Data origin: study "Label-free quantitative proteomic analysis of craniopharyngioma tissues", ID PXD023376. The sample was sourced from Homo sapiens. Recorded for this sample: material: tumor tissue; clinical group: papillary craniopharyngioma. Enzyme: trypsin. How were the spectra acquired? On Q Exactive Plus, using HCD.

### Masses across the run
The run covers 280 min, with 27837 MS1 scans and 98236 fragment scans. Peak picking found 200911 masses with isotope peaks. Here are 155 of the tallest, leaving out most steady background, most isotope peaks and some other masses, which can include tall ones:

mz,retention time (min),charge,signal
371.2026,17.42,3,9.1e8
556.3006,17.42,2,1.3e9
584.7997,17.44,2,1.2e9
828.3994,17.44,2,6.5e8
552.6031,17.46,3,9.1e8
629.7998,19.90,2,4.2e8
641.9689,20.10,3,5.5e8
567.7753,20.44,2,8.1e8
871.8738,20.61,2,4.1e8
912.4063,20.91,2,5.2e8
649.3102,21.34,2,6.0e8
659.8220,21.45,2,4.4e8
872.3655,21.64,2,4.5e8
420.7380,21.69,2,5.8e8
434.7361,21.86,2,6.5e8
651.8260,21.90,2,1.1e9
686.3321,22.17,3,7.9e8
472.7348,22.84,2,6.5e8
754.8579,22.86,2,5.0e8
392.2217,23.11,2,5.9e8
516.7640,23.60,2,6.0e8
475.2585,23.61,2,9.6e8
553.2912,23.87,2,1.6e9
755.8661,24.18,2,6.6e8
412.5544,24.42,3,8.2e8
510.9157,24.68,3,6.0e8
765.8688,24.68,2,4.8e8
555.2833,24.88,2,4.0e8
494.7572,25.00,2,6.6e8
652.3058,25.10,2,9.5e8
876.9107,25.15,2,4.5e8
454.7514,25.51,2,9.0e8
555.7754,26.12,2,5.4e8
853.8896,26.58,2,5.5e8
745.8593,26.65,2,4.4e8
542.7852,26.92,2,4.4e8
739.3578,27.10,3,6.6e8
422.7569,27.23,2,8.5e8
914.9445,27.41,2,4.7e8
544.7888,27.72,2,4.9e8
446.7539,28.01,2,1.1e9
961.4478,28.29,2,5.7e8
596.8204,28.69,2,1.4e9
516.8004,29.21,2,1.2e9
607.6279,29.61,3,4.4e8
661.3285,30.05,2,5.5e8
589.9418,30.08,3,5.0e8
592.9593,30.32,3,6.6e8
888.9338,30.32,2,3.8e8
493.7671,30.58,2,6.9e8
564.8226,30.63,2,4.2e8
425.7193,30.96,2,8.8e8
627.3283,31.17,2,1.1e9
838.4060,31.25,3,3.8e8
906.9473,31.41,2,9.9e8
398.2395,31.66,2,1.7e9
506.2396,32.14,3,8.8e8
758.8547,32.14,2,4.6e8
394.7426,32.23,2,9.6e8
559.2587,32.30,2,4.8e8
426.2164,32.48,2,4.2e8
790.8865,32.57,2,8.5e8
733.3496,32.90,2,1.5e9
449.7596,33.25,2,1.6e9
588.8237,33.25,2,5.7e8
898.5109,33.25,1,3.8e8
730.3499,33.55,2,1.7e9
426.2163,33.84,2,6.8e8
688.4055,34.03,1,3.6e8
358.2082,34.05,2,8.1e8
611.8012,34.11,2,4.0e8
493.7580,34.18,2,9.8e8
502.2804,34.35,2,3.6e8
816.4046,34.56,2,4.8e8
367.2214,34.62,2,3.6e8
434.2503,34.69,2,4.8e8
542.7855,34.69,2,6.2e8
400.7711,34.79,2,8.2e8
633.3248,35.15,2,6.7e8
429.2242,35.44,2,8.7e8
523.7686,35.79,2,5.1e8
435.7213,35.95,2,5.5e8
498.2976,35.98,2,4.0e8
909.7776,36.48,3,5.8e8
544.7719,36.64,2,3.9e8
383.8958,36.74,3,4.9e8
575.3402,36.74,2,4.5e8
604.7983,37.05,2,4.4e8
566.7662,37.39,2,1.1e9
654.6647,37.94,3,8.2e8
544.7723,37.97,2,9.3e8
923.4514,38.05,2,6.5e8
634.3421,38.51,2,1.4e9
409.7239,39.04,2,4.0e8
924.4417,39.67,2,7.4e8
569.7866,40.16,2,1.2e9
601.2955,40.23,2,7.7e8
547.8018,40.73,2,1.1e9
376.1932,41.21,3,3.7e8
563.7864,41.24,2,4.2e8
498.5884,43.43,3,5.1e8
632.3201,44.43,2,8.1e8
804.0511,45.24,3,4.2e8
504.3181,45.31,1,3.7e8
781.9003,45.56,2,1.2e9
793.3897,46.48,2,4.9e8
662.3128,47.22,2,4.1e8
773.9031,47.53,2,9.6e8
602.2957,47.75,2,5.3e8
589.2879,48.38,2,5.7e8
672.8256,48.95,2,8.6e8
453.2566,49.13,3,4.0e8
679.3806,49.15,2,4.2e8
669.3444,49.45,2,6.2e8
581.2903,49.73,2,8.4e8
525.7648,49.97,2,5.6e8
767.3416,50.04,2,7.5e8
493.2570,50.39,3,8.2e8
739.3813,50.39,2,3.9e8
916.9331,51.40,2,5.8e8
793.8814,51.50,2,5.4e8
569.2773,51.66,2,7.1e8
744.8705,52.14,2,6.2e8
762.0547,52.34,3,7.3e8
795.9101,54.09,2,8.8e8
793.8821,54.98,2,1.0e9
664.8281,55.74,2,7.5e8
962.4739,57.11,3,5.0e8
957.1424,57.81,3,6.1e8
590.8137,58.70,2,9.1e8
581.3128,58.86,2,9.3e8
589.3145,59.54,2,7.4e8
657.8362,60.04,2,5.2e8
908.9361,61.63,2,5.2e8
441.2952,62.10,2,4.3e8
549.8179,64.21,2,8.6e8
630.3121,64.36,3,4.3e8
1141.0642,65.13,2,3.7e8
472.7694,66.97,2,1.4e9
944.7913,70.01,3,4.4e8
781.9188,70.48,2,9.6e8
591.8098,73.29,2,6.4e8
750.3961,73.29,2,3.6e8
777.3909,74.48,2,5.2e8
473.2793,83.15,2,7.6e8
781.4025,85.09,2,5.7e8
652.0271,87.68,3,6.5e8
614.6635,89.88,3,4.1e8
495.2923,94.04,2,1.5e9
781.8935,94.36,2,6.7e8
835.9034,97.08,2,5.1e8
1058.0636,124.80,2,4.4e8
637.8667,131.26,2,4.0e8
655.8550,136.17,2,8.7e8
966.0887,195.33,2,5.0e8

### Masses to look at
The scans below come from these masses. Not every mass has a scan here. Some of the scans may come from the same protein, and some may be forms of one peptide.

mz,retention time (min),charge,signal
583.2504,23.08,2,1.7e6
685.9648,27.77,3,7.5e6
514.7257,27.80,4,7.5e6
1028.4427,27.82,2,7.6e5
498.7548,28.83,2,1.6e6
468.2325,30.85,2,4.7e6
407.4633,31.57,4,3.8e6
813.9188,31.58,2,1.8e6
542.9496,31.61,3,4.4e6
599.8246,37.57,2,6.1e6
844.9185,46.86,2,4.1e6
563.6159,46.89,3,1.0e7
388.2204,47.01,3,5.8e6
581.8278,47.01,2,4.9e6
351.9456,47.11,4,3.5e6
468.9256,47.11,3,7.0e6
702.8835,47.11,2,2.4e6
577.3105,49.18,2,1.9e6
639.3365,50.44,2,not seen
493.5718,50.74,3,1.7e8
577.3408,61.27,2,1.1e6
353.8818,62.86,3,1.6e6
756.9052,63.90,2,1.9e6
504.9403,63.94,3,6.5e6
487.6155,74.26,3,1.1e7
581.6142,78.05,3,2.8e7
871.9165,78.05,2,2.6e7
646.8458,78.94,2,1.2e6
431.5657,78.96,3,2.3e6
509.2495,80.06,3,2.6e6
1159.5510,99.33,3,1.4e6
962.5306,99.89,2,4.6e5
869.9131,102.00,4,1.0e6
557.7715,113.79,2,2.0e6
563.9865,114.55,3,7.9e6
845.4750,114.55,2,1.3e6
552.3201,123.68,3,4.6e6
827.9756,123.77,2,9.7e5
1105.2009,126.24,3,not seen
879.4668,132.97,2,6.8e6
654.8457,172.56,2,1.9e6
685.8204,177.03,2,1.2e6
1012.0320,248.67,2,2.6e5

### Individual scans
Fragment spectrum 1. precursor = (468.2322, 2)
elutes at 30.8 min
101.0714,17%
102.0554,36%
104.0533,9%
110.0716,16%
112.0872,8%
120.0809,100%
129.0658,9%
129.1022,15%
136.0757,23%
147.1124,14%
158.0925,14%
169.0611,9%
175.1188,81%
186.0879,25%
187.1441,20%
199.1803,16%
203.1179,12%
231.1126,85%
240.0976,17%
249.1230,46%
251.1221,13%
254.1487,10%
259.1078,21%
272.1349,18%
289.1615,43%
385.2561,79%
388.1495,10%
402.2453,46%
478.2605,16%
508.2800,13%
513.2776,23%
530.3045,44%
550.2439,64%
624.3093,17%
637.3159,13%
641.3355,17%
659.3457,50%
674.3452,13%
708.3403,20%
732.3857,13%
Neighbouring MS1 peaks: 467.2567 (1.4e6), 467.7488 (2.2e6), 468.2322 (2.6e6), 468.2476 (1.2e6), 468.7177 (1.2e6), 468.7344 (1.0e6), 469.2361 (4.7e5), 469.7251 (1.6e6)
Candidates:
#1 EFEQLNR - 99%
What each peak is:
imm. F: 120.0809
y1: 175.1188
y5: 659.3457
y3: 402.2453
a2: 249.1230
y4: 530.3045
y2: 289.1615
a1: 102.0554
y4-NH3: 513.2776
b2-H2O: 259.1078
y2-NH3: 272.1349
y5-H2O: 641.3355
imm. Q: 101.0714
y1-NH3: 158.0925
b3-H2O: 388.1495
imm. R-NH3: 112.0872

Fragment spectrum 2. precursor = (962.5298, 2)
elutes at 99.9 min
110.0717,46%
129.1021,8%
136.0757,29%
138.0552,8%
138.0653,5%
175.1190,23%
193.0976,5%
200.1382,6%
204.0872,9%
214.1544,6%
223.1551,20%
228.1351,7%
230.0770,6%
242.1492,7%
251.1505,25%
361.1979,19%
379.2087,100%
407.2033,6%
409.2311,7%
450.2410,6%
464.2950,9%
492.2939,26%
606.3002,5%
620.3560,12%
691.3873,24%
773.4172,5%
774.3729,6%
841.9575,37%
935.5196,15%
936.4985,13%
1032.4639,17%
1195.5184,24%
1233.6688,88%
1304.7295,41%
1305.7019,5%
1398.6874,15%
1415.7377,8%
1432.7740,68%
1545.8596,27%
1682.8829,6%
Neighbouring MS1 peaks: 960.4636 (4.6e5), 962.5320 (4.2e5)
Candidates:
#1 LQHIQAPLSWELVRPH - 90%
What each peak is:
b3: 379.2087
y10: 1233.6688
y12: 1432.7740
imm. H: 110.0717
y11: 1304.7295
y14^2: 841.9575
y13: 1545.8596
b4: 492.2939
int(HI): 251.1505
b6: 691.3873
int(HI-CO): 223.1551
b3-H2O: 361.1979
y7: 936.4985
b5: 620.3560
a4: 464.2950
y12-NH3: 1415.7377
y3: 409.2311
b2: 242.1492
y14: 1682.8829
a2: 214.1544
y13^2: 773.4172
y1-H2O: 138.0653

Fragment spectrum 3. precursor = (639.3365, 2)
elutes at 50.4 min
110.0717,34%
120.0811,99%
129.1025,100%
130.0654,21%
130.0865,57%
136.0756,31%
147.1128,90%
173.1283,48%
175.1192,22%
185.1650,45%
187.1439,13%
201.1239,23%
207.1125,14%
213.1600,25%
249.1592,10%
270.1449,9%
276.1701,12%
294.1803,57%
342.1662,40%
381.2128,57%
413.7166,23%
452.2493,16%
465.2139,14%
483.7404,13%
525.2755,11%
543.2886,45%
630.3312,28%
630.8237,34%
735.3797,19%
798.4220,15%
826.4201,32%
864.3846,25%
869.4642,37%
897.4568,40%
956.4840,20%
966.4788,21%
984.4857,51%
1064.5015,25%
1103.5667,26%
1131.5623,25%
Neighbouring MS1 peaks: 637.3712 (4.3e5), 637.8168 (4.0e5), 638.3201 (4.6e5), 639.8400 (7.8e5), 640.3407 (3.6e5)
Candidates:
#1 REGVTPWASFK - 99%
What each peak is:
y1-H2O: 129.1025
imm. F: 120.0811
y1: 147.1128
y1-NH3: 130.0865
y2: 294.1803
y3: 381.2128
b9: 984.4857
int(VT-CO): 173.1283
b5: 543.2886
b8: 897.4568
a8: 869.4642
parent-NH3^2: 630.8237
b7: 826.4201
parent-H2O^2: 630.3312
a10: 1103.5667
b10: 1131.5623
int(VT): 201.1239
b7^2: 413.7166
b9-H2O: 966.4788
y6: 735.3797
y4: 452.2493
a7: 798.4220
b9-H2O^2: 483.7404
y2-H2O: 276.1701
b5-H2O: 525.2755

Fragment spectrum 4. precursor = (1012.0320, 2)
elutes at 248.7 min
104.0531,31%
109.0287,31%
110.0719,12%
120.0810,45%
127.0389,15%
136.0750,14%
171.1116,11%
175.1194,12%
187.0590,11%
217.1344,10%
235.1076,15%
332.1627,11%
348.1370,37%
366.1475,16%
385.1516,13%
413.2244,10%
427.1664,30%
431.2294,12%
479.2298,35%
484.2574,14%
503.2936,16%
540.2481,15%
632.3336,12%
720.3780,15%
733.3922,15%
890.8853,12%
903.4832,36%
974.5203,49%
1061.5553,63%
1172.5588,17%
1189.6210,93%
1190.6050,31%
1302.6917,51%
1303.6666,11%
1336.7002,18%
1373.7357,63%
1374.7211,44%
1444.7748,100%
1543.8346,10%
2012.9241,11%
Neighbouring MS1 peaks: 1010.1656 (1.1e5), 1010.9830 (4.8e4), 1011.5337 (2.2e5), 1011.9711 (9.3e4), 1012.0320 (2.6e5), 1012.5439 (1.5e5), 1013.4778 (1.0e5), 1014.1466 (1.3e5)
Candidates:
#1 FSMLVAAIQSAGLTETLNR as its M+1 isotope - 90%
What each peak is:
y14: 1444.7748
y11: 1189.6210
y10: 1061.5553
y13: 1373.7357
y12: 1302.6917
y9: 974.5203
imm. F: 120.0810
b3-H2O: 348.1370
y8: 903.4832
b4: 479.2298
imm. M: 104.0531
b3: 366.1475
y4: 503.2936
b2: 235.1076
b7: 720.3780
y6: 733.3922
int(SMLV): 431.2294
y1: 175.1194
y5: 632.3336
int(VA): 171.1116
int(SML): 332.1627
y15: 1543.8346

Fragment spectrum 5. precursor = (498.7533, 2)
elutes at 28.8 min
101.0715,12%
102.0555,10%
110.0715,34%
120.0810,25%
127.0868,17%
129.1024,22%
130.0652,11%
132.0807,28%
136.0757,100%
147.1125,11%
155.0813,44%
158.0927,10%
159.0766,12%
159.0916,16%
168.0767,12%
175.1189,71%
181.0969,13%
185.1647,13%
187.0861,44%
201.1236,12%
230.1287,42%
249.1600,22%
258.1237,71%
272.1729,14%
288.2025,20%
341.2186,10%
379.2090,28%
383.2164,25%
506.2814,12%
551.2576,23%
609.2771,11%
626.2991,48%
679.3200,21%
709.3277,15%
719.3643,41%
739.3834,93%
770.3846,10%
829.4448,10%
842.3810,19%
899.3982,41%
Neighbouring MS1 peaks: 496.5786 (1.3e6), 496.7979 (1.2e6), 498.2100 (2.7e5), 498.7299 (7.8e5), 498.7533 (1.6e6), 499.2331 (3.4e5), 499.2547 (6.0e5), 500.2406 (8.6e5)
Candidates:
#1 AWLQDAHR - 98%
What each peak is:
y6: 739.3834
b2: 258.1237
y1: 175.1189
y5: 626.2991
a2: 230.1287
imm. H: 110.0715
y3: 383.2164
imm. W: 159.0916
imm. Q: 101.0715
y5-NH3: 609.2771
y1-NH3: 158.0927

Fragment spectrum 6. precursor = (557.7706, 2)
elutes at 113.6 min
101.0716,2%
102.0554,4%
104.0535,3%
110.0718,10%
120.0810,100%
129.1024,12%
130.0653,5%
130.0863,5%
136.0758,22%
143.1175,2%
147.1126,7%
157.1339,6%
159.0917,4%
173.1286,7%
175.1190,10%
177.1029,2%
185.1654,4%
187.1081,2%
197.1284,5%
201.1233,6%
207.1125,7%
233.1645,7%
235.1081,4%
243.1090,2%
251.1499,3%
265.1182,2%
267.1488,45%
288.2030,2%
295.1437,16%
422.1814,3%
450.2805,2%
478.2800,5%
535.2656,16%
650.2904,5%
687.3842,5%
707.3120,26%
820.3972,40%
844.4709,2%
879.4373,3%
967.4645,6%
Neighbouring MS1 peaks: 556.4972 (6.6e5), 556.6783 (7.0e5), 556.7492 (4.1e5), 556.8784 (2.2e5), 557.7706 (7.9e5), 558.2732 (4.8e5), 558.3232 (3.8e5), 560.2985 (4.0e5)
Candidates:
#1 FFLGDLC[+57.0215]SR - 99%
What each peak is:
imm. F: 120.0810
a2: 267.1488
y7: 820.3972
y6: 707.3120
y4: 535.2656
b2: 295.1437
y1: 175.1190
y8: 967.4645
y5: 650.2904
y3: 422.1814

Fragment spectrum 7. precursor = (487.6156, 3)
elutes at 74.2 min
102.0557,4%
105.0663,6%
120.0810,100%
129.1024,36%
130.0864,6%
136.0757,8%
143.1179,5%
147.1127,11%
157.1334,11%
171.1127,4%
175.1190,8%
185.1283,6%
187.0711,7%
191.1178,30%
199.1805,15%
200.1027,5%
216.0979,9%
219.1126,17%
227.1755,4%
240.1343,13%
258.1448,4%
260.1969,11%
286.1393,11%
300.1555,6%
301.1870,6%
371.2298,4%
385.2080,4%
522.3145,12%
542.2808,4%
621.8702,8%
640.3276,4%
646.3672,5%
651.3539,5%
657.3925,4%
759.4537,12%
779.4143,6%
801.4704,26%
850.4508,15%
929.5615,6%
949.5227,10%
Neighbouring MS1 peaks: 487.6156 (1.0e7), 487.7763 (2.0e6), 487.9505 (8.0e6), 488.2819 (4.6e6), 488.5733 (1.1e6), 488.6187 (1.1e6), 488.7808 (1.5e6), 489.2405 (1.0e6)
Candidates:
#1 FAALEKPTTLELK - 99%
What each peak is:
imm. F: 120.0810
y1-H2O: 129.1024
a2: 191.1178
y7: 801.4704
b2: 219.1126
int(EK-H2O): 240.1343
y1: 147.1127
int(AL-CO): 157.1334
y2: 260.1969
y11^2: 621.8702
int(AL): 185.1283
y1-NH3: 130.0864
y8: 929.5615
int(PTT): 300.1555
imm. E: 102.0557
y3-H2O: 371.2298
int(AALE): 385.2080
int(EK): 258.1448
y12^2: 657.3925
int(PTTLE): 542.2808

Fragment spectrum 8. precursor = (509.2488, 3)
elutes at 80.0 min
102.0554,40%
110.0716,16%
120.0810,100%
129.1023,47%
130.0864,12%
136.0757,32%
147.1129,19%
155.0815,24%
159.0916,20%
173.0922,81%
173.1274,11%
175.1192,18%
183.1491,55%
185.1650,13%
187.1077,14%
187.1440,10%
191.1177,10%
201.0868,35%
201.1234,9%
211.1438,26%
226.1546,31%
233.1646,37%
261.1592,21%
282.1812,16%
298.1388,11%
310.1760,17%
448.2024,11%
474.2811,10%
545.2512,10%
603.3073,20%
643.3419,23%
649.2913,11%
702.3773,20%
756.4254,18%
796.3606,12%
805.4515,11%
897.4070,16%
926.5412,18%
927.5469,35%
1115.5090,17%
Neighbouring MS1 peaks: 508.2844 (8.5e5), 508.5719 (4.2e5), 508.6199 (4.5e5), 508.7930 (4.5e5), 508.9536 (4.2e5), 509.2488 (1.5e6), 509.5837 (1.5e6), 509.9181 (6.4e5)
Candidates:
#1 AEPLAFTFSHDYK - 99%
What each peak is:
imm. F: 120.0810
a2: 173.0922
y1-H2O: 129.1023
imm. E: 102.0554
b2: 201.0868
imm. Y: 136.0757
y1: 147.1129
y2: 310.1760
y9: 1115.5090
imm. H: 110.0716
y7: 897.4070
int(PLA): 282.1812
y6: 796.3606
y1-NH3: 130.0864
y5: 649.2913
b3: 298.1388

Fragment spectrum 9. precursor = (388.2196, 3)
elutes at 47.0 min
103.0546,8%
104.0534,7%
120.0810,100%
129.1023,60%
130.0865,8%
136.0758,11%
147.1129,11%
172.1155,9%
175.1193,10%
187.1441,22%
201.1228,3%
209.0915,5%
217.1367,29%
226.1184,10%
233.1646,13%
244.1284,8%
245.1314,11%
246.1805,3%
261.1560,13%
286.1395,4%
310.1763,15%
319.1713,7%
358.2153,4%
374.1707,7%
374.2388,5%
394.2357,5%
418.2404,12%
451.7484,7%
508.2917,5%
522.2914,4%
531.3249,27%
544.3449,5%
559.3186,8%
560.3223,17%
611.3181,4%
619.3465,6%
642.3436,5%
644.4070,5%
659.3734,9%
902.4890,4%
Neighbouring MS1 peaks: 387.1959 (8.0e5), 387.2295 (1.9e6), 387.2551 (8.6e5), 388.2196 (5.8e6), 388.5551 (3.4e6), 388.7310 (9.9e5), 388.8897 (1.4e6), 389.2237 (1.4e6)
Candidates:
#1 FLDKDGLINK - 99%
What each peak is:
imm. F: 120.0810
y1-H2O: 129.1023
b2: 261.1560
a2: 233.1646
y1: 147.1129
y6: 659.3734
y2-NH3: 244.1284
y1-NH3: 130.0865
b8^2: 451.7484
y9^2: 508.2917
y3: 374.2388
y7^2: 394.2357
y6-NH3: 642.3436
y5: 544.3449
int(DGL): 286.1395
b8: 902.4890

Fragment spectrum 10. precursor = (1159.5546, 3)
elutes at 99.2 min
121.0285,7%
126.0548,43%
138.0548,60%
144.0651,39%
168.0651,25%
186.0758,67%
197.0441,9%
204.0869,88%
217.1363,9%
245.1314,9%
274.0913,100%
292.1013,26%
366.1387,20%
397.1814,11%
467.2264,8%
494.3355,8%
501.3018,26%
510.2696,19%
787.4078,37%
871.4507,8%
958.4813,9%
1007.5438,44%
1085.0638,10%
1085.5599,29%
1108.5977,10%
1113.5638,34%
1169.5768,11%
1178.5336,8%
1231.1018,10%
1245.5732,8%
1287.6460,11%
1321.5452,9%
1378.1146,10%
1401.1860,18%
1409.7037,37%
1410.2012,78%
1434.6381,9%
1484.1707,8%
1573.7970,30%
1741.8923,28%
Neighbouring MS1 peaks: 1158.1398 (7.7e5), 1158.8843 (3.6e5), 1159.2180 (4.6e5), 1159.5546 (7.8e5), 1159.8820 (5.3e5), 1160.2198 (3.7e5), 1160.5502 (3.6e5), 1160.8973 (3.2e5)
Candidates:
#1 NNPAIVIIGNN[+0.9840]GQIHYDHQNDGASQALASC[+57.0215]QR - 30%
#2 NNPAIVIIGN[+0.9840]NGQIHYDHQNDGASQALASC[+57.0215]QR - 5%
Same sequence; the site is what is uncertain.
What each peak is for the leading candidate:
b5: 510.2696
b4: 397.1814
y25^2: 1378.1146
y26^2: 1434.6381
y27^2: 1484.1707
y8^2: 467.2264
y21^2: 1178.5336
y12-H2O: 1245.5732

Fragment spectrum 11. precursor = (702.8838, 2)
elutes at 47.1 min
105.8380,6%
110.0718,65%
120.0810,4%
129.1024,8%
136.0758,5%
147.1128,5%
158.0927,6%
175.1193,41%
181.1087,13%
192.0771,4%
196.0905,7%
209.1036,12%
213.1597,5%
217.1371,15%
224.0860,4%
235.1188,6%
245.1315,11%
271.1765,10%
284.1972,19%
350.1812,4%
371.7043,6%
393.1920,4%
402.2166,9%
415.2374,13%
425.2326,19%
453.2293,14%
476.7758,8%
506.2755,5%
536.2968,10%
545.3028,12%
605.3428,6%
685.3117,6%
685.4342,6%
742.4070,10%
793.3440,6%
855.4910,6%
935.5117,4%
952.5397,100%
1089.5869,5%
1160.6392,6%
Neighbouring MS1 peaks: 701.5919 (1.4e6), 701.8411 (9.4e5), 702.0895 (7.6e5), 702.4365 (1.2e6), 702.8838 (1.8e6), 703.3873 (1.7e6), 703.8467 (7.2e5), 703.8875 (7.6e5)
Candidates:
#1 MLAHPLHVISMR - 99%
What each peak is:
y8: 952.5397
imm. H: 110.0718
y1: 175.1193
a4: 425.2326
a2: 217.1371
b4: 453.2293
int(AH-CO): 181.1087
y9^2: 545.3028
int(AH): 209.1036
b2: 245.1315
y6: 742.4070
y9-H2O^2: 536.2968
y8^2: 476.7758
y7: 855.4910
int(HP): 235.1188
y6^2: 371.7043
y5: 605.3428
y10: 1160.6392
y1-NH3: 158.0927
y9: 1089.5869
int(VI): 213.1597
y4: 506.2755
y3: 393.1920
y8-NH3: 935.5117

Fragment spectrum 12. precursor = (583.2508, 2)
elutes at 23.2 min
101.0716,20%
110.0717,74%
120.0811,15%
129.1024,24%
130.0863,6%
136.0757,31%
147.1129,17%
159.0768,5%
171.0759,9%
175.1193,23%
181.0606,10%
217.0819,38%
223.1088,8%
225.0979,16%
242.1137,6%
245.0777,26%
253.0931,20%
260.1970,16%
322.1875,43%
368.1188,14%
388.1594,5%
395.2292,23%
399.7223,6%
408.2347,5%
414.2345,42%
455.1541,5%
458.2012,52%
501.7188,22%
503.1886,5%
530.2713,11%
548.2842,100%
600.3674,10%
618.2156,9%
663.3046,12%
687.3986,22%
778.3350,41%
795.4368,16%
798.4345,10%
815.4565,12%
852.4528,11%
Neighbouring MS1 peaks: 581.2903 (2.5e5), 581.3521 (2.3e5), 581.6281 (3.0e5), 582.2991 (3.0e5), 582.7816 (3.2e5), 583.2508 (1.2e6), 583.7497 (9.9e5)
Candidates:
#1 YSHDDPEFR - 99%
What each peak is:
y4: 548.2842
imm. H: 110.0717
y7^2: 458.2012
y2: 322.1875
y6: 778.3350
imm. Y: 136.0757
y1: 175.1193
y8^2: 501.7188
int(HD): 253.0931
int(SH): 225.0979
imm. F: 120.0811
int(HDD): 368.1188
y5: 663.3046
y4-H2O: 530.2713
b5: 618.2156
a2: 223.1088
b4: 503.1886
b3: 388.1594
int(SHDD): 455.1541

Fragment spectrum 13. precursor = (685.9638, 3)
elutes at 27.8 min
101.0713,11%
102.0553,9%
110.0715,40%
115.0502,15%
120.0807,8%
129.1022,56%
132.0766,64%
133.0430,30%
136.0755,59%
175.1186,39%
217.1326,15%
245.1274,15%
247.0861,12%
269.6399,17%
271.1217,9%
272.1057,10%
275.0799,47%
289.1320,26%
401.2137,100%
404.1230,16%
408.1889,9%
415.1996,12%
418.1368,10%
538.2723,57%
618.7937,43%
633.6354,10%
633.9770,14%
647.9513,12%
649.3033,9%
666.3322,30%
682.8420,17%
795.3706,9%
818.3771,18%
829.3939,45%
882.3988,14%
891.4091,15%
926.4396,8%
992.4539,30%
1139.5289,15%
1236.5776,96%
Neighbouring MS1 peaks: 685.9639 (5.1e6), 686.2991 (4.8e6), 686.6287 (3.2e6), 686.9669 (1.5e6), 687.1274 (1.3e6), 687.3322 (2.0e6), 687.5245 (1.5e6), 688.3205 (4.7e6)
Candidates:
#1 NC[+57.0215]EQC[+57.0215]KPFYYQHPER - 99%
What each peak is:
y3: 401.2137
y9: 1236.5776
imm. Y: 136.0755
y4: 538.2723
b2: 275.0799
y6: 829.3939
y9^2: 618.7937
imm. H: 110.0715
y1: 175.1186
y7: 992.4539
y5: 666.3322
imm. C(cam): 133.0430
int(C[+57.0215]K): 289.1320
y12-NH3^2: 818.3771
y10^2: 682.8420
y4^2: 269.6399
b3: 404.1230
int(PF): 245.1274
y13^2: 891.4091
y8: 1139.5289
int(PF-CO): 217.1326
y13-H2O^2: 882.3988
y14^3: 647.9513
y6^2: 415.1996
a2: 247.0861
imm. Q: 101.0713
int(C[+57.0215]EQ): 418.1368
int(PFY): 408.1889
imm. E: 102.0553
y5-NH3: 649.3033
imm. F: 120.0807

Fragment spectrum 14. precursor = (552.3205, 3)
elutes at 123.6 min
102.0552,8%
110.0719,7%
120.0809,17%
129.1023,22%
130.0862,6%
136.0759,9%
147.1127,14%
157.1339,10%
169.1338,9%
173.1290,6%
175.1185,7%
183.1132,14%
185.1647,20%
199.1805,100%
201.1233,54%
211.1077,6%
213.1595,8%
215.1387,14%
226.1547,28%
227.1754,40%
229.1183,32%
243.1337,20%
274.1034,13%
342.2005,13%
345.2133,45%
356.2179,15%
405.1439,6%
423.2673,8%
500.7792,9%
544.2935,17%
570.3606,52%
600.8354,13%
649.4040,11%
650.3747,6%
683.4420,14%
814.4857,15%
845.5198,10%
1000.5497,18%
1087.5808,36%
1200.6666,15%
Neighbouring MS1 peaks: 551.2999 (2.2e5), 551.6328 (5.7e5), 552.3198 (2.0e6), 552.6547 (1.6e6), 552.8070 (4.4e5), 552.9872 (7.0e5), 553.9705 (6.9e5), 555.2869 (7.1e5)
Candidates:
#1 LLEVLSGEMLPKPTK - 99%
What each peak is:
a2: 199.1805
int(LS): 201.1233
y5: 570.3606
y3: 345.2133
b2: 227.1754
y10: 1087.5808
int(EV): 229.1183
int(PK): 226.1547
y1-H2O: 129.1023
int(VL-CO): 185.1647
int(LE): 243.1337
y9: 1000.5497
y10^2: 544.2935
y7: 814.4857
y11: 1200.6666
b3: 356.2179
y6: 683.4420
int(LE-CO): 215.1387
y1: 147.1127
int(LS-H2O): 183.1132
int(LEV): 342.2005
y11^2: 600.8354
int(SGE): 274.1034
y9^2: 500.7792
int(VL): 213.1595
imm. E: 102.0552
y1-NH3: 130.0862
int(LS-CO): 173.1290
y12^2: 650.3747
int(SGEM): 405.1439
int(EV-H2O): 211.1077

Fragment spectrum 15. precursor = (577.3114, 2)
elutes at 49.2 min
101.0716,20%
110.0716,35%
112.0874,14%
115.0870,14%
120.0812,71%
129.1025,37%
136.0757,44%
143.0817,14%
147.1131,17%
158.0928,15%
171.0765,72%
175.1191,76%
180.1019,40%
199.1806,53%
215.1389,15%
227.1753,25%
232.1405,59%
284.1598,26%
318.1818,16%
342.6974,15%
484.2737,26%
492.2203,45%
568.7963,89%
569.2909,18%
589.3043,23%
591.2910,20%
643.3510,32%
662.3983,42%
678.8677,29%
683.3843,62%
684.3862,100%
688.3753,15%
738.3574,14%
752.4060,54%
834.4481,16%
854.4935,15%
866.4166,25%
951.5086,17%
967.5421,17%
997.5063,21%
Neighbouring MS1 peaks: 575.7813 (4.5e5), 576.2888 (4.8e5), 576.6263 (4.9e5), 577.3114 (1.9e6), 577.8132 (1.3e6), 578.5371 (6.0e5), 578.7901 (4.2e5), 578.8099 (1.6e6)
Candidates:
#1 RYGDVFQIR - 99%
What each peak is:
parent-NH3^2: 568.7963
y1: 175.1191
imm. F: 120.0812
b4: 492.2203
imm. Y: 136.0757
y5: 662.3983
b7: 866.4166
y8: 997.5063
imm. Q: 101.0716
b5: 591.2910
y7: 834.4481
y1-NH3: 158.0928
imm. R-NH3: 112.0874
b6: 738.3574

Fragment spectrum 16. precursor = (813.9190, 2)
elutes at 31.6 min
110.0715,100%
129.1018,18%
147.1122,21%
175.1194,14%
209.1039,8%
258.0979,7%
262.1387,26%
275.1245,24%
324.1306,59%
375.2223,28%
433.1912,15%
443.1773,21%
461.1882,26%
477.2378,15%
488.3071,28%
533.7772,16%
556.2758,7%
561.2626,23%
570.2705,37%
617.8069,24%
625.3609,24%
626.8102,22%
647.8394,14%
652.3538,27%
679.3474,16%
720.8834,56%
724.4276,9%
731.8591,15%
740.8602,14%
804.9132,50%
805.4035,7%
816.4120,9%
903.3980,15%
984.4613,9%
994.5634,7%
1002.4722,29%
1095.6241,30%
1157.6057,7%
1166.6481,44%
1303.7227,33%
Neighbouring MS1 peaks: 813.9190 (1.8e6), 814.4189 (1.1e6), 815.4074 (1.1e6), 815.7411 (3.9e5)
Candidates:
#1 ADHHATNGVVHLIDK - 99%
What each peak is:
imm. H: 110.0715
b3: 324.1306
y13^2: 720.8834
parent-H2O^2: 804.9132
y11: 1166.6481
b11^2: 570.2705
y12: 1303.7227
y10: 1095.6241
b10: 1002.4722
y3: 375.2223
y4: 488.3071
y12^2: 652.3538
y2: 262.1387
b4: 461.1882
y5: 625.3609
int(HH): 275.1245
b12-H2O^2: 617.8069
b11-H2O^2: 561.2626
b12^2: 626.8102
b4-H2O: 443.1773
y1: 147.1122
y1-H2O: 129.1018
a4: 433.1912
b9: 903.3980
b14-H2O^2: 731.8591
b14^2: 740.8602
b10-H2O: 984.4613
y6: 724.4276
int(HA): 209.1039
y9: 994.5634
parent-NH3^2: 805.4035

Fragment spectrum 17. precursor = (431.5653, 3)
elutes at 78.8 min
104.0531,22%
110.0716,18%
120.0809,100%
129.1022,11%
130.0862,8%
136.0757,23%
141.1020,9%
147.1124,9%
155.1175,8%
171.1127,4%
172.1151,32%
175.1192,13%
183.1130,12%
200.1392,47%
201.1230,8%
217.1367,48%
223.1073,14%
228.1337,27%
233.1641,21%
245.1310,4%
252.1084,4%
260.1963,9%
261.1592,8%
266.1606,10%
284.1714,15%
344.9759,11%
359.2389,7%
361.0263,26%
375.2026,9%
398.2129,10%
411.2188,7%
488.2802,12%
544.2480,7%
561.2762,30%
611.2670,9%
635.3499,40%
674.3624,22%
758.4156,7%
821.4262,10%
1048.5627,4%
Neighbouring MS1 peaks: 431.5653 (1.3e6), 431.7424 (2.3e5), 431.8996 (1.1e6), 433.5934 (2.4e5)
Candidates:
#1 MIGGLFIYNHK - 99%
What each peak is:
imm. F: 120.0809
a2: 217.1367
y4: 561.2762
int(IGG): 228.1337
imm. Y: 136.0757
imm. M: 104.0531
y5: 674.3624
int(LF-CO): 233.1641
imm. H: 110.0716
y2: 284.1714
y1-H2O: 129.1022
y6: 821.4262
y2-H2O: 266.1606
y3: 398.2129
y1: 147.1124
int(GGLF): 375.2026
int(LF): 261.1592
y1-NH3: 130.0862
y4-NH3: 544.2480
y6^2: 411.2188
int(IG): 171.1127
b2: 245.1310
y9: 1048.5627
int(NH): 252.1084

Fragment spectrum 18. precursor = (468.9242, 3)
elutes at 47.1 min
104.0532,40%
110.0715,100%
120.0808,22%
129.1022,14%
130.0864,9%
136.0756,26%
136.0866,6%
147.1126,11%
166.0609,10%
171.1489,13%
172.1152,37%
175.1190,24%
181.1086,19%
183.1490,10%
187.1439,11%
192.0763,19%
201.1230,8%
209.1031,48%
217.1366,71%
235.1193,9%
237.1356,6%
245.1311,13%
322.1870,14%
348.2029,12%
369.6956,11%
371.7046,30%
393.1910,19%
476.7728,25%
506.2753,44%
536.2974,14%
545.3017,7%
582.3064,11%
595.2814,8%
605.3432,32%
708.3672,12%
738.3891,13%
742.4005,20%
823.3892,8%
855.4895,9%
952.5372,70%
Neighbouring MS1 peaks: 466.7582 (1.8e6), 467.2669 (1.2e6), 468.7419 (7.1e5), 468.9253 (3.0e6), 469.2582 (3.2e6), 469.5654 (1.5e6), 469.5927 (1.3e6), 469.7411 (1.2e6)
The same neutral mass as scan 11, at another charge and at about the same time. Recurring here: that scan's y4, y5, y6, y6^2, y7, y8, y8^2 and y9^2.
Candidates:
#1 MLAHPLHVISMR - 99%
What each peak is:
imm. H: 110.0715
a2: 217.1366
y8: 952.5372
int(AH): 209.1031
y4: 506.2753
imm. M: 104.0532
y5: 605.3432
y6^2: 371.7046
y8^2: 476.7728
y1: 175.1190
y6: 742.4005
y3: 393.1910
int(AH-CO): 181.1086
y9-H2O^2: 536.2974
int(LAH): 322.1870
b2: 245.1311
int(HPL): 348.2029
int(HP): 235.1193
y7: 855.4895
int(IS): 201.1230
y9^2: 545.3017
int(HV): 237.1356

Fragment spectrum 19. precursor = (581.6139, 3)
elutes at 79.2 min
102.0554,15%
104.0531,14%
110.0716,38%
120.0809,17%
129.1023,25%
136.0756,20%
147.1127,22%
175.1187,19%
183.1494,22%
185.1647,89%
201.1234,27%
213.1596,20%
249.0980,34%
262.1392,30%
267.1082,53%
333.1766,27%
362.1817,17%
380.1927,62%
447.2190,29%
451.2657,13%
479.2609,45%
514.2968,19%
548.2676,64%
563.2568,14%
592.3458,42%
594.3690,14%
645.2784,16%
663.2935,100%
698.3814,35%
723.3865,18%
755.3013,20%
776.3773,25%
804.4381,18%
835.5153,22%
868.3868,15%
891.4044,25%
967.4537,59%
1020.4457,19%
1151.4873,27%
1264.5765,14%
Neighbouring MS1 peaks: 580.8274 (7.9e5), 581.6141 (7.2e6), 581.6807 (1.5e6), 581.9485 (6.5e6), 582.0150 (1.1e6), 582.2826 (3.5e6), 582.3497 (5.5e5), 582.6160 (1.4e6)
Candidates:
#1 VIEHIMEDLDTNADK - 99%
What each peak is:
y6: 663.2935
a2: 185.1647
y5: 548.2676
int(IEH): 380.1927
b8: 967.4537
int(EH): 267.1082
b4: 479.2609
b5: 592.3458
imm. H: 110.0716
int(EH-H2O): 249.0980
y2: 262.1392
y4: 447.2190
y10: 1151.4873
y3: 333.1766
y7: 776.3773
y1-H2O: 129.1023
y8: 891.4044
y1: 147.1127
b2: 213.1596
y9: 1020.4457
b6: 723.3865
int(IEH-H2O): 362.1817
y6-H2O: 645.2784
imm. E: 102.0554
y11: 1264.5765
imm. M: 104.0531
a4: 451.2657

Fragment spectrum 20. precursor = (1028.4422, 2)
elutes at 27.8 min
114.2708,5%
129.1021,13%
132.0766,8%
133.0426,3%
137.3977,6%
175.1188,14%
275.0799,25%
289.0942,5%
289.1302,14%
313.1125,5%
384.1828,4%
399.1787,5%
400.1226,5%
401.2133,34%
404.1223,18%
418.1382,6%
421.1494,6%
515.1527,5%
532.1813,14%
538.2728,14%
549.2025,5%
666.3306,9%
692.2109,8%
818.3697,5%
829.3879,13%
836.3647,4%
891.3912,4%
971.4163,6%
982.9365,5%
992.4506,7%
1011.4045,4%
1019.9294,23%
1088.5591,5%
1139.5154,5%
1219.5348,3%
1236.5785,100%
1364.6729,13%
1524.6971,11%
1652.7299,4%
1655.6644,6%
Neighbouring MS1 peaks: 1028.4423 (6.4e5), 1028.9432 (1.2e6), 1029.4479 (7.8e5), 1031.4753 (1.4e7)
The same neutral mass as scan 13, at another charge and at about the same time. Recurring here: that scan's y1, y3, y4, y5, y6, y7, y8 and y9.
Candidates:
#1 NC[+57.0215]EQC[+57.0215]KPFYYQHPER - 99%
What each peak is:
y9: 1236.5785
y3: 401.2133
b2: 275.0799
parent-NH3^2: 1019.9294
b3: 404.1223
y4: 538.2728
int(C[+57.0215]K): 289.1302
y1: 175.1188
b4: 532.1813
y10: 1364.6729
y6: 829.3879
y11: 1524.6971
y5: 666.3306
b5: 692.2109
y7: 992.4506
y14^2: 971.4163
int(C[+57.0215]EQ): 418.1382
b12: 1655.6644
y8: 1139.5154
b4-NH3: 515.1527
y12-NH3^2: 818.3697
int(QC[+57.0215]): 289.0942
int(PFYYQH): 836.3647
y3-NH3: 384.1828
y9-NH3: 1219.5348
imm. C(cam): 133.0426

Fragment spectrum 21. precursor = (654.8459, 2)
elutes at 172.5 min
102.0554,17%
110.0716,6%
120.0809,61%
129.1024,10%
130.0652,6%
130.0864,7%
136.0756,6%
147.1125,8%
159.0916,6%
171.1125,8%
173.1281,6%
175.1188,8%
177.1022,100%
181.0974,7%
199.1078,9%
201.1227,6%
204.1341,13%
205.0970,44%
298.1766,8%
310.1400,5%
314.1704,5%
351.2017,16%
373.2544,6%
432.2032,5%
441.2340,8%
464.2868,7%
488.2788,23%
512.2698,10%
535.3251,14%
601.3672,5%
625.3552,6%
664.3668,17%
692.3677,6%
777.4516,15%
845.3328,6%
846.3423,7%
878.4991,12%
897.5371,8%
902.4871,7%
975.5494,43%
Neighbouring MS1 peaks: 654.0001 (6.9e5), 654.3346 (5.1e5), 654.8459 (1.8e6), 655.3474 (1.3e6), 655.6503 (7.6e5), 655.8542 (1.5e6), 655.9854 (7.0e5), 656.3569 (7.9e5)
Candidates:
#1 GFEPTLEALFGK - 99%
What each peak is:
a2: 177.1022
imm. F: 120.0809
b2: 205.0970
y9: 975.5494
y9^2: 488.2788
y6: 664.3668
imm. E: 102.0554
y3: 351.2017
y7: 777.4516
y5: 535.3251
y2: 204.1341
y8: 878.4991
y1-H2O: 129.1024
int(PTLEA): 512.2698
int(PT): 199.1078
int(PT-CO): 171.1125
y1: 147.1125
int(EPTL): 441.2340
y4: 464.2868
y1-NH3: 130.0864
int(PT-H2O): 181.0974
int(PTLEAL): 625.3552
int(LEA): 314.1704

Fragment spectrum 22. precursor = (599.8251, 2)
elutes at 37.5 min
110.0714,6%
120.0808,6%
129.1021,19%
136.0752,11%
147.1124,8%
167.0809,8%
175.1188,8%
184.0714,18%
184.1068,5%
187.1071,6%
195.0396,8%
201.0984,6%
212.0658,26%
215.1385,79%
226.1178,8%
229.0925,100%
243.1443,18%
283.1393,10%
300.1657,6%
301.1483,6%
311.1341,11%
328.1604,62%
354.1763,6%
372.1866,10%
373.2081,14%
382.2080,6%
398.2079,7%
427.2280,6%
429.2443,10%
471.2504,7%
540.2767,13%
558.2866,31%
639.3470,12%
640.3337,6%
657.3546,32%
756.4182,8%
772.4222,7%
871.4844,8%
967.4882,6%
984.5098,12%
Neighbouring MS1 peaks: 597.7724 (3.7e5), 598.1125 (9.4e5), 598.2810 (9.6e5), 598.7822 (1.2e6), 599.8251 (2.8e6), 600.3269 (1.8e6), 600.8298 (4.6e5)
Candidates:
#1 NNVVSVNKEPV - 75%
What each peak is:
b2: 229.0925
y2: 215.1385
b3: 328.1604
b2-NH3: 212.0658
int(NK): 243.1443
b9: 984.5098
b3-NH3: 311.1341
int(SVNK): 429.2443
int(SVN-H2O): 283.1393
int(NKE): 372.1866
y8: 871.4844
y7: 772.4222
int(NKE-H2O): 354.1763
b4: 427.2280
a3: 300.1657
int(SVN): 301.1483
int(VS): 187.1071
b9-NH3: 967.4882
a2: 201.0984

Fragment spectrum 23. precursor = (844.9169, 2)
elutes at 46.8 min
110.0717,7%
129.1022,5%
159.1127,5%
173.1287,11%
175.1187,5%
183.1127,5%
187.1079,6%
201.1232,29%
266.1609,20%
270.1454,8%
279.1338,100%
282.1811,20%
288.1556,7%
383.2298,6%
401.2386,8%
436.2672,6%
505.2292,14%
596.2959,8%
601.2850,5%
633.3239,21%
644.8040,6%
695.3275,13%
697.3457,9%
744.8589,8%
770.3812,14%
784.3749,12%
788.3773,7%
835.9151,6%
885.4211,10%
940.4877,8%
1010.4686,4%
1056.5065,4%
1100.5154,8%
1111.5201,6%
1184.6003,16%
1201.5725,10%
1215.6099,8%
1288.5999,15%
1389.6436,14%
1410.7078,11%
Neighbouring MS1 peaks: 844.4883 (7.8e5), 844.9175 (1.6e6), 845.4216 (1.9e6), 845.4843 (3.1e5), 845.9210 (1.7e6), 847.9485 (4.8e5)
Candidates:
#1 LSVTSTC[+57.0215]GLHKPEPY - 99%
What each peak is:
y2: 279.1338
b2: 201.1232
y5: 633.3239
b3-H2O: 282.1811
int(HK): 266.1609
b11: 1184.6003
y11: 1288.5999
y6: 770.3812
y4: 505.2292
y12: 1389.6436
y12^2: 695.3275
a2: 173.1287
b13: 1410.7078
y10: 1201.5725
b13-NH3^2: 697.3457
y9: 1100.5154
y13^2: 744.8589
int(SVT-H2O): 270.1454
b4: 401.2386
y8: 940.4877
imm. H: 110.0717
int(SVT): 288.1556
y14^2: 788.3773
b4-H2O: 383.2298
y11^2: 644.8040
parent-H2O^2: 835.9151
int(GLHK): 436.2672
int(SV): 187.1079
b2-H2O: 183.1127
y10^2: 601.2850
int(SV-CO): 159.1127
b10: 1056.5065

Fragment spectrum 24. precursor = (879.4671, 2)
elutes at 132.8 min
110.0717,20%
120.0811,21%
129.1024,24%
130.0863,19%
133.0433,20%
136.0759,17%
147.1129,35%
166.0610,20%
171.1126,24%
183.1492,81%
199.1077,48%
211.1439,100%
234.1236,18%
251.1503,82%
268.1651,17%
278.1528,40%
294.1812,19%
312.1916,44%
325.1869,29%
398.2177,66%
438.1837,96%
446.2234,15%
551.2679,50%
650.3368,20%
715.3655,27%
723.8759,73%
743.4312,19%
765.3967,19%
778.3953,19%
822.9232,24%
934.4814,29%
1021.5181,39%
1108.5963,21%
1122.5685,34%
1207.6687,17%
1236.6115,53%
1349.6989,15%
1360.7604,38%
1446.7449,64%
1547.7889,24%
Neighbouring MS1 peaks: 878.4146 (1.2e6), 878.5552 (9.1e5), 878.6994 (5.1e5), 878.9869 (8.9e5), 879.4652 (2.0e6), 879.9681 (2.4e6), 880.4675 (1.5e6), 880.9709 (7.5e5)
Candidates:
#1 IPTPLNTSGVQVIC[+57.0215]MK - 99%
What each peak is:
b2: 211.1439
y3: 438.1837
a2: 183.1492
y13^2: 723.8759
y13: 1446.7449
y11: 1236.6115
y4: 551.2679
int(PT): 199.1077
b3: 312.1916
y2: 278.1528
y9: 1021.5181
y1: 147.1129
y10: 1122.5685
y8: 934.4814
int(PLN): 325.1869
y13-NH3^2: 715.3655
y15^2: 822.9232
y1-H2O: 129.1024
int(PT-CO): 171.1126
y14: 1547.7889
b11: 1108.5963
imm. C(cam): 133.0433
y5: 650.3368
y1-NH3: 130.0863
y14-H2O^2: 765.3967
y6: 778.3953
b3-H2O: 294.1812
b12: 1207.6687
y12: 1349.6989

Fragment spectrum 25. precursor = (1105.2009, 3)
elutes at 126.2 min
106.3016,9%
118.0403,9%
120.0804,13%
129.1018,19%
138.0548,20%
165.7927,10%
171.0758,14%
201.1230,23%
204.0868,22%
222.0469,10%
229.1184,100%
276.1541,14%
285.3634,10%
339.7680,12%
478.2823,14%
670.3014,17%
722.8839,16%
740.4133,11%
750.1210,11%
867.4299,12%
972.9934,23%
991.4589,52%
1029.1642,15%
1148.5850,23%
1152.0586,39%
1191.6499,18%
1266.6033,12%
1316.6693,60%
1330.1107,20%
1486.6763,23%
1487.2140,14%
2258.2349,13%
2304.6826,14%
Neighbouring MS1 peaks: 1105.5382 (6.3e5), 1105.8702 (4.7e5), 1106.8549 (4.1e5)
Candidates:
#1 VELPSEEQVSGSQGPSEEKPAPLATEVFDEK - 60%
What each peak is:
b2: 229.1184
y12: 1316.6693
y22^2: 1152.0586
a2: 201.1230
y28^2: 1486.6763
y10: 1148.5850
y1-H2O: 129.1018
int(PSEEQV): 670.3014
y13^2: 722.8839
y29^3: 1029.1642
y2: 276.1541
imm. F: 120.0804

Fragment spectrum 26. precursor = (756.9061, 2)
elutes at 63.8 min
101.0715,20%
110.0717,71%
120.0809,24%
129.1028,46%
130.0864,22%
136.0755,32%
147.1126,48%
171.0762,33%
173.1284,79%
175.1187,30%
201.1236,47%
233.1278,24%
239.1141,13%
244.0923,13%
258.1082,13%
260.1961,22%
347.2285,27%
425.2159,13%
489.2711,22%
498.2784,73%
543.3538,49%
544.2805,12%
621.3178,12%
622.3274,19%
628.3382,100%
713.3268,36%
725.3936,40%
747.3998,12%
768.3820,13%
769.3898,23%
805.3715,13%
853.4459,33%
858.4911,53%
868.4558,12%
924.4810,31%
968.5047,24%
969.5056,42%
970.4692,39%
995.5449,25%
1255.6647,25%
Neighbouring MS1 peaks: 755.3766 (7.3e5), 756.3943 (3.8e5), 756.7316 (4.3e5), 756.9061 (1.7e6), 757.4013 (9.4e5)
Candidates:
#1 SGIPYHSEVPVSLK - 99%
What each peak is:
y11^2: 628.3382
int(SL-CO): 173.1284
y9^2: 498.2784
imm. H: 110.0717
y8: 858.4911
y5: 543.3538
y1: 147.1126
int(SL): 201.1236
y1-H2O: 129.1028
b9: 970.4692
int(PYHSEV): 713.3268
imm. Y: 136.0755
y3: 347.2285
y11: 1255.6647
y9: 995.5449
y9-H2O^2: 489.2711
y2: 260.1961
y1-NH3: 130.0864

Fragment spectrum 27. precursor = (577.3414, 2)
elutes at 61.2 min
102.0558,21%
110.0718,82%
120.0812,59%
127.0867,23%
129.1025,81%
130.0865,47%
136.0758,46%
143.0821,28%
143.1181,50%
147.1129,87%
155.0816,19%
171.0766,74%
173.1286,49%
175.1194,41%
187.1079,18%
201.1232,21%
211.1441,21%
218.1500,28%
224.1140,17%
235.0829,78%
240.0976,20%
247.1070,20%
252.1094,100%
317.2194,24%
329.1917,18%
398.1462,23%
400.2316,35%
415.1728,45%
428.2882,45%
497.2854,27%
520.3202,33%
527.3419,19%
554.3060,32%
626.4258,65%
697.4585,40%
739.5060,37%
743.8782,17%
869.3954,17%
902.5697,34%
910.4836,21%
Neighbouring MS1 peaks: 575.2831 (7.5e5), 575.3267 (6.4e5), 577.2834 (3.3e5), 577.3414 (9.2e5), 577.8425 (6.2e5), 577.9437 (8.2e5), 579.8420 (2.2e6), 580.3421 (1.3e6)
Candidates:
#1 NHYIPLVGIK - 99%
What each peak is:
b2: 252.1094
y1: 147.1129
imm. H: 110.0718
y1-H2O: 129.1025
b2-NH3: 235.0829
y6: 626.4258
y1-NH3: 130.0865
imm. Y: 136.0758
b3: 415.1728
y7: 739.5060
y8: 902.5697
y9^2: 520.3202
y3: 317.2194
b3-NH3: 398.1462
int(IP): 211.1441
a2: 224.1140

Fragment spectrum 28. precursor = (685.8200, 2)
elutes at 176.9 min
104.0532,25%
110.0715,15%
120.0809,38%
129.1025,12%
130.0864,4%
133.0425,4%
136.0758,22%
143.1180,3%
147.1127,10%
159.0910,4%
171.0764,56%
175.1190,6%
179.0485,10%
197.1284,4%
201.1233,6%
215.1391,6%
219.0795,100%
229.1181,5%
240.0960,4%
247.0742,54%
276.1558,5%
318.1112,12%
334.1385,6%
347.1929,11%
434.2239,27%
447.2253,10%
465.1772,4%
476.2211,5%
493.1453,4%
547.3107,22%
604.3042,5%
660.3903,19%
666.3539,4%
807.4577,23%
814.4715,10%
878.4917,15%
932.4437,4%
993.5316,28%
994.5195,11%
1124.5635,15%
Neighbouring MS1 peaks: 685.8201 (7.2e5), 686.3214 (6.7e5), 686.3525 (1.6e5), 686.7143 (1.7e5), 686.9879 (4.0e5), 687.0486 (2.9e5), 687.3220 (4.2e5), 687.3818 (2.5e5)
Candidates:
#1 DMMDAFILSAEK - 99%
What each peak is:
a2: 219.0795
b2: 247.0742
imm. F: 120.0809
y9: 993.5316
y4: 434.2239
imm. M: 104.0532
y7: 807.4577
y5: 547.3107
y6: 660.3903
y8: 878.4917
y10: 1124.5635
int(MDA): 318.1112
y1-H2O: 129.1025
y3: 347.1929
y1: 147.1127
int(DAFI): 447.2253
int(DAF): 334.1385
int(LS): 201.1233
y2: 276.1558
b4: 493.1453
y1-NH3: 130.0864
int(MDAF): 465.1772

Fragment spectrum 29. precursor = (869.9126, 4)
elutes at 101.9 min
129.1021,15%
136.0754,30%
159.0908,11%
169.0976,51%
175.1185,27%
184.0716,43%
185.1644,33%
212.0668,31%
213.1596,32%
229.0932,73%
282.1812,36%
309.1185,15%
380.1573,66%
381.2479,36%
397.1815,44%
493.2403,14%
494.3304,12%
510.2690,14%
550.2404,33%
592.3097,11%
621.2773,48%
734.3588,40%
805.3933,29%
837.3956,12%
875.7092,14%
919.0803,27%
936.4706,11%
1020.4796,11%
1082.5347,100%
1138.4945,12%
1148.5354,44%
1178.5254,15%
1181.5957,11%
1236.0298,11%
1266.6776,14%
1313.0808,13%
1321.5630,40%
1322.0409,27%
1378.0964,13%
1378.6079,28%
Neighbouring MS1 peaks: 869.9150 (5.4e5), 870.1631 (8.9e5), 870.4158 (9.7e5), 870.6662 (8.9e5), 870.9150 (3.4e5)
Candidates:
#1 NNPAIVIIGNN[+0.9840]GQIHYDHQNDGASQALASC[+57.0215]QR - 75%
#2 NNPAIVIIGN[+0.9840]NGQIHYDHQNDGASQALASC[+57.0215]QR - 5%
Same sequence; the site is what is uncertain.
What each peak is for the leading candidate:
b2: 229.0932
b4-NH3: 380.1573
int(PA): 169.0976
y5: 621.2773
b4: 397.1815
y11: 1148.5354
y6: 734.3588
y24^2: 1321.5630
int(PAIV): 381.2479
int(PAI): 282.1812
y4: 550.2404
int(IV-CO): 185.1644
int(IV): 213.1596
b2-NH3: 212.0668
imm. Y: 136.0754
y7: 805.3933
y25^2 isotope: 1378.6079
y1: 175.1185
y25^3: 919.0803
b3-NH3: 309.1185
y21^2: 1178.5254
b5-NH3: 493.2403
b5: 510.2690
y25^2: 1378.0964
y24-NH3^2: 1313.0808
int(PAIVI): 494.3304
y22^2: 1236.0298
b6-NH3: 592.3097
y9: 1020.4796

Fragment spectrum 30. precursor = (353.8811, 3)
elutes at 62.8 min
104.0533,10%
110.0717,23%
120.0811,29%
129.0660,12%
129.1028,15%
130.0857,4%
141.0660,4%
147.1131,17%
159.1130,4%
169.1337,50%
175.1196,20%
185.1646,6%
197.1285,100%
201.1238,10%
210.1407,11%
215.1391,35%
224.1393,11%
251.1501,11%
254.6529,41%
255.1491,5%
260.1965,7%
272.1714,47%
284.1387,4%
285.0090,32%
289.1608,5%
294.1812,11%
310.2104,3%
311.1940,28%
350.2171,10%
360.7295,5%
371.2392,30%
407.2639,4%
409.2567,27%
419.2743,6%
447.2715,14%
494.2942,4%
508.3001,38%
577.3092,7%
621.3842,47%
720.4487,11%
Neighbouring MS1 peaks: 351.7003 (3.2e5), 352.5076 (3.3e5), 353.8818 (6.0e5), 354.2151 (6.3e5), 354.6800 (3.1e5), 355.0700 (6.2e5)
Candidates:
#1 ELPVLHVPR - 99%
What each peak is:
int(PV): 197.1285
int(PV-CO): 169.1337
y5: 621.3842
y2: 272.1714
y4^2: 254.6529
y4: 508.3001
a2: 215.1391
y3: 371.2392
y5^2: 311.1940
y7^2: 409.2567
imm. H: 110.0717
y1: 175.1196
int(PVLH): 447.2715
int(LH): 251.1501
y6: 720.4487
int(VLH): 350.2171
y6^2: 360.7295
y2-NH3: 255.1491
int(LPV): 310.2104

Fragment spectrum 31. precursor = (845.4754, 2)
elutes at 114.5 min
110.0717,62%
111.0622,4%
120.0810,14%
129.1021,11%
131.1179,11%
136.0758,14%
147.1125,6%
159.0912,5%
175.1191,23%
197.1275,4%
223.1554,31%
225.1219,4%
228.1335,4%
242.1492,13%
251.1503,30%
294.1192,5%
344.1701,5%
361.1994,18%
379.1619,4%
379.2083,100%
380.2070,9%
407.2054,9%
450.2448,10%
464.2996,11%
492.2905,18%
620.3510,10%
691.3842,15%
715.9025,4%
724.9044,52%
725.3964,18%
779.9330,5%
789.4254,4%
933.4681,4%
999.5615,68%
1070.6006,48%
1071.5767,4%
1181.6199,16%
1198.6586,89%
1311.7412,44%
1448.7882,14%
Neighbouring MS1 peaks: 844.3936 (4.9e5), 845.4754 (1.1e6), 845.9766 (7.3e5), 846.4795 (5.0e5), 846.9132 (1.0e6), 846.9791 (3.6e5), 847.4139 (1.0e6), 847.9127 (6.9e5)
Compared with scan 2, this peptide measures about 234.11 Da lighter. Recurring here: that scan's b2, b3, b4, b5 and b6. Shifted by that mass: that scan's y3 to 175.1191 (y1 here), y10 to 999.5615 (y8 here), y11 to 1070.6006 (y9 here), y12 to 1198.6586 (y10 here), y13 to 1311.7412 (y11 here).
Candidates:
#1 LQHIQAPLSWELVR - 99%
What each peak is:
b3: 379.2083
y10: 1198.6586
y8: 999.5615
imm. H: 110.0717
y12^2: 724.9044
y9: 1070.6006
y11: 1311.7412
int(HI-CO): 223.1554
int(HI): 251.1503
y1: 175.1191
b4: 492.2905
b3-H2O: 361.1994
y10-NH3: 1181.6199
b6: 691.3842
y12: 1448.7882
b2: 242.1492
a4: 464.2996
int(HIQA): 450.2448
b5: 620.3510
imm. W: 159.0912
y13-H2O^2: 779.9330
y6: 789.4254
y12-H2O^2: 715.9025
b2-NH3: 225.1219

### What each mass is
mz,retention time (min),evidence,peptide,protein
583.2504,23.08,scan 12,YSHDDPEFR,CYP1B1
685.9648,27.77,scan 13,NC[+57.0215]EQC[+57.0215]KPFYYQHPER,LAMB1
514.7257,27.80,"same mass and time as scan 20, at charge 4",NC[+57.0215]EQC[+57.0215]KPFYYQHPER,LAMB1
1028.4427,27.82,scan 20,NC[+57.0215]EQC[+57.0215]KPFYYQHPER,LAMB1
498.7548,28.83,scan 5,AWLQDAHR,SPTB
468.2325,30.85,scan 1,EFEQLNR,CYP1B1
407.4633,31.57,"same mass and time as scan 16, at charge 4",ADHHATNGVVHLIDK,TGFBI
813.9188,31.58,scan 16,ADHHATNGVVHLIDK,TGFBI
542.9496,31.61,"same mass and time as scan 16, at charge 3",ADHHATNGVVHLIDK,TGFBI
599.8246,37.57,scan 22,NNVVSVNKEPV (uncertain),"TGFBI, if the peptide is right"
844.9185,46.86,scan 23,LSVTSTC[+57.0215]GLHKPEPY,LAMB1
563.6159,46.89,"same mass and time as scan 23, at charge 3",LSVTSTC[+57.0215]GLHKPEPY,LAMB1
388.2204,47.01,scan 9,FLDKDGLINK,CYP1B1
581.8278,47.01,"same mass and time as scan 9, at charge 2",FLDKDGLINK,CYP1B1
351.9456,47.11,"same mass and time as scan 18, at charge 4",MLAHPLHVISMR,MTCH1
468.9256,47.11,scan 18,MLAHPLHVISMR,MTCH1
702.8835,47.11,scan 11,MLAHPLHVISMR,MTCH1
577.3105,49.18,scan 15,RYGDVFQIR,CYP1B1
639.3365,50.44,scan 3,REGVTPWASFK,AKAP12
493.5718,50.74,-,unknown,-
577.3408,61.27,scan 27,NHYIPLVGIK,VCPIP1
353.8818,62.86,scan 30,ELPVLHVPR,APOB
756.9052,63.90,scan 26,SGIPYHSEVPVSLK,SPTBN1
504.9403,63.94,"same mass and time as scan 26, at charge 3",SGIPYHSEVPVSLK,SPTBN1
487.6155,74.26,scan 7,FAALEKPTTLELK,SPTB
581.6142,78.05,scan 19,VIEHIMEDLDTNADK,S100A9
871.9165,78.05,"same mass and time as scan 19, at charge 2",VIEHIMEDLDTNADK,S100A9
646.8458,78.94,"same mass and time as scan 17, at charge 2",MIGGLFIYNHK,AP2M1
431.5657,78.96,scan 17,MIGGLFIYNHK,AP2M1
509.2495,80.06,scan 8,AEPLAFTFSHDYK,APOB
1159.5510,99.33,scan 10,NNPAIVIIGNN[+0.9840]GQIHYDHQNDGASQALASC[+57.0215]QR (only a guess),"LMAN1, if the peptide is right"
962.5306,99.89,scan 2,LQHIQAPLSWELVRPH,TMT1A
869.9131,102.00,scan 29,NNPAIVIIGNN[+0.9840]GQIHYDHQNDGASQALASC[+57.0215]QR (uncertain),"LMAN1, if the peptide is right"
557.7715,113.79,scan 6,FFLGDLC[+57.0215]SR,NSDHL
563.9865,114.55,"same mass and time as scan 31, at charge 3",LQHIQAPLSWELVR,TMT1A
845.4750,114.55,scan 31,LQHIQAPLSWELVR,TMT1A
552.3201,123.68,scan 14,LLEVLSGEMLPKPTK,SPTB
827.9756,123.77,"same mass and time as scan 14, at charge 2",LLEVLSGEMLPKPTK,SPTB
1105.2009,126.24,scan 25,VELPSEEQVSGSQGPSEEKPAPLATEVFDEK (uncertain),"AKAP12, if the peptide is right"
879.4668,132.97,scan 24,IPTPLNTSGVQVIC[+57.0215]MK,AP2M1
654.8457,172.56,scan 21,GFEPTLEALFGK,APOB
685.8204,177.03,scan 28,DMMDAFILSAEK,CYP1B1
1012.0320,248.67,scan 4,FSMLVAAIQSAGLTETLNR as its M+1 isotope,TGFBI

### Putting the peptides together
- Scans 1, 9, 12, 15 and 28: 5 peptides of Cytochrome P450 1B1 (CYP1B1, Q16678). These scans cover residues 80-88, 214-222, 260-266, 291-302 and 445-454 of its 543 residues.
- Scans 2 and 31: 2 peptides of Thiol S-methyltransferase TMT1A (TMT1A, Q9H8H3). These scans cover residues 222-237 of its 244 residues.
- Scans 4 and 16: 2 peptides of Transforming growth factor-beta-induced protein ig-h3 (TGFBI, Q15582). These scans cover residues 220-234 and 515-533 of its 683 residues. Scan 22 may belong here too.
- Scans 5, 7 and 14: 3 peptides of Spectrin beta chain, erythrocytic (SPTB, P11277). These scans cover residues 91-105, 757-764 and 2065-2077 of its 2137 residues.
- Scans 8, 21 and 30: 3 peptides of Apolipoprotein B-100 (APOB, P04114). These scans cover residues 696-707, 1935-1947 and 3303-3311 of its 4563 residues.
- Scans 13, 20 and 23: 2 peptides of Laminin subunit beta-1 (LAMB1, P07942). These scans cover residues 50-64 and 373-387 of its 1786 residues.
- Scans 17 and 24: 2 peptides of AP-2 complex subunit mu (AP2M1, Q96CW1). These scans cover residues 1-11 and 324-339 of its 435 residues.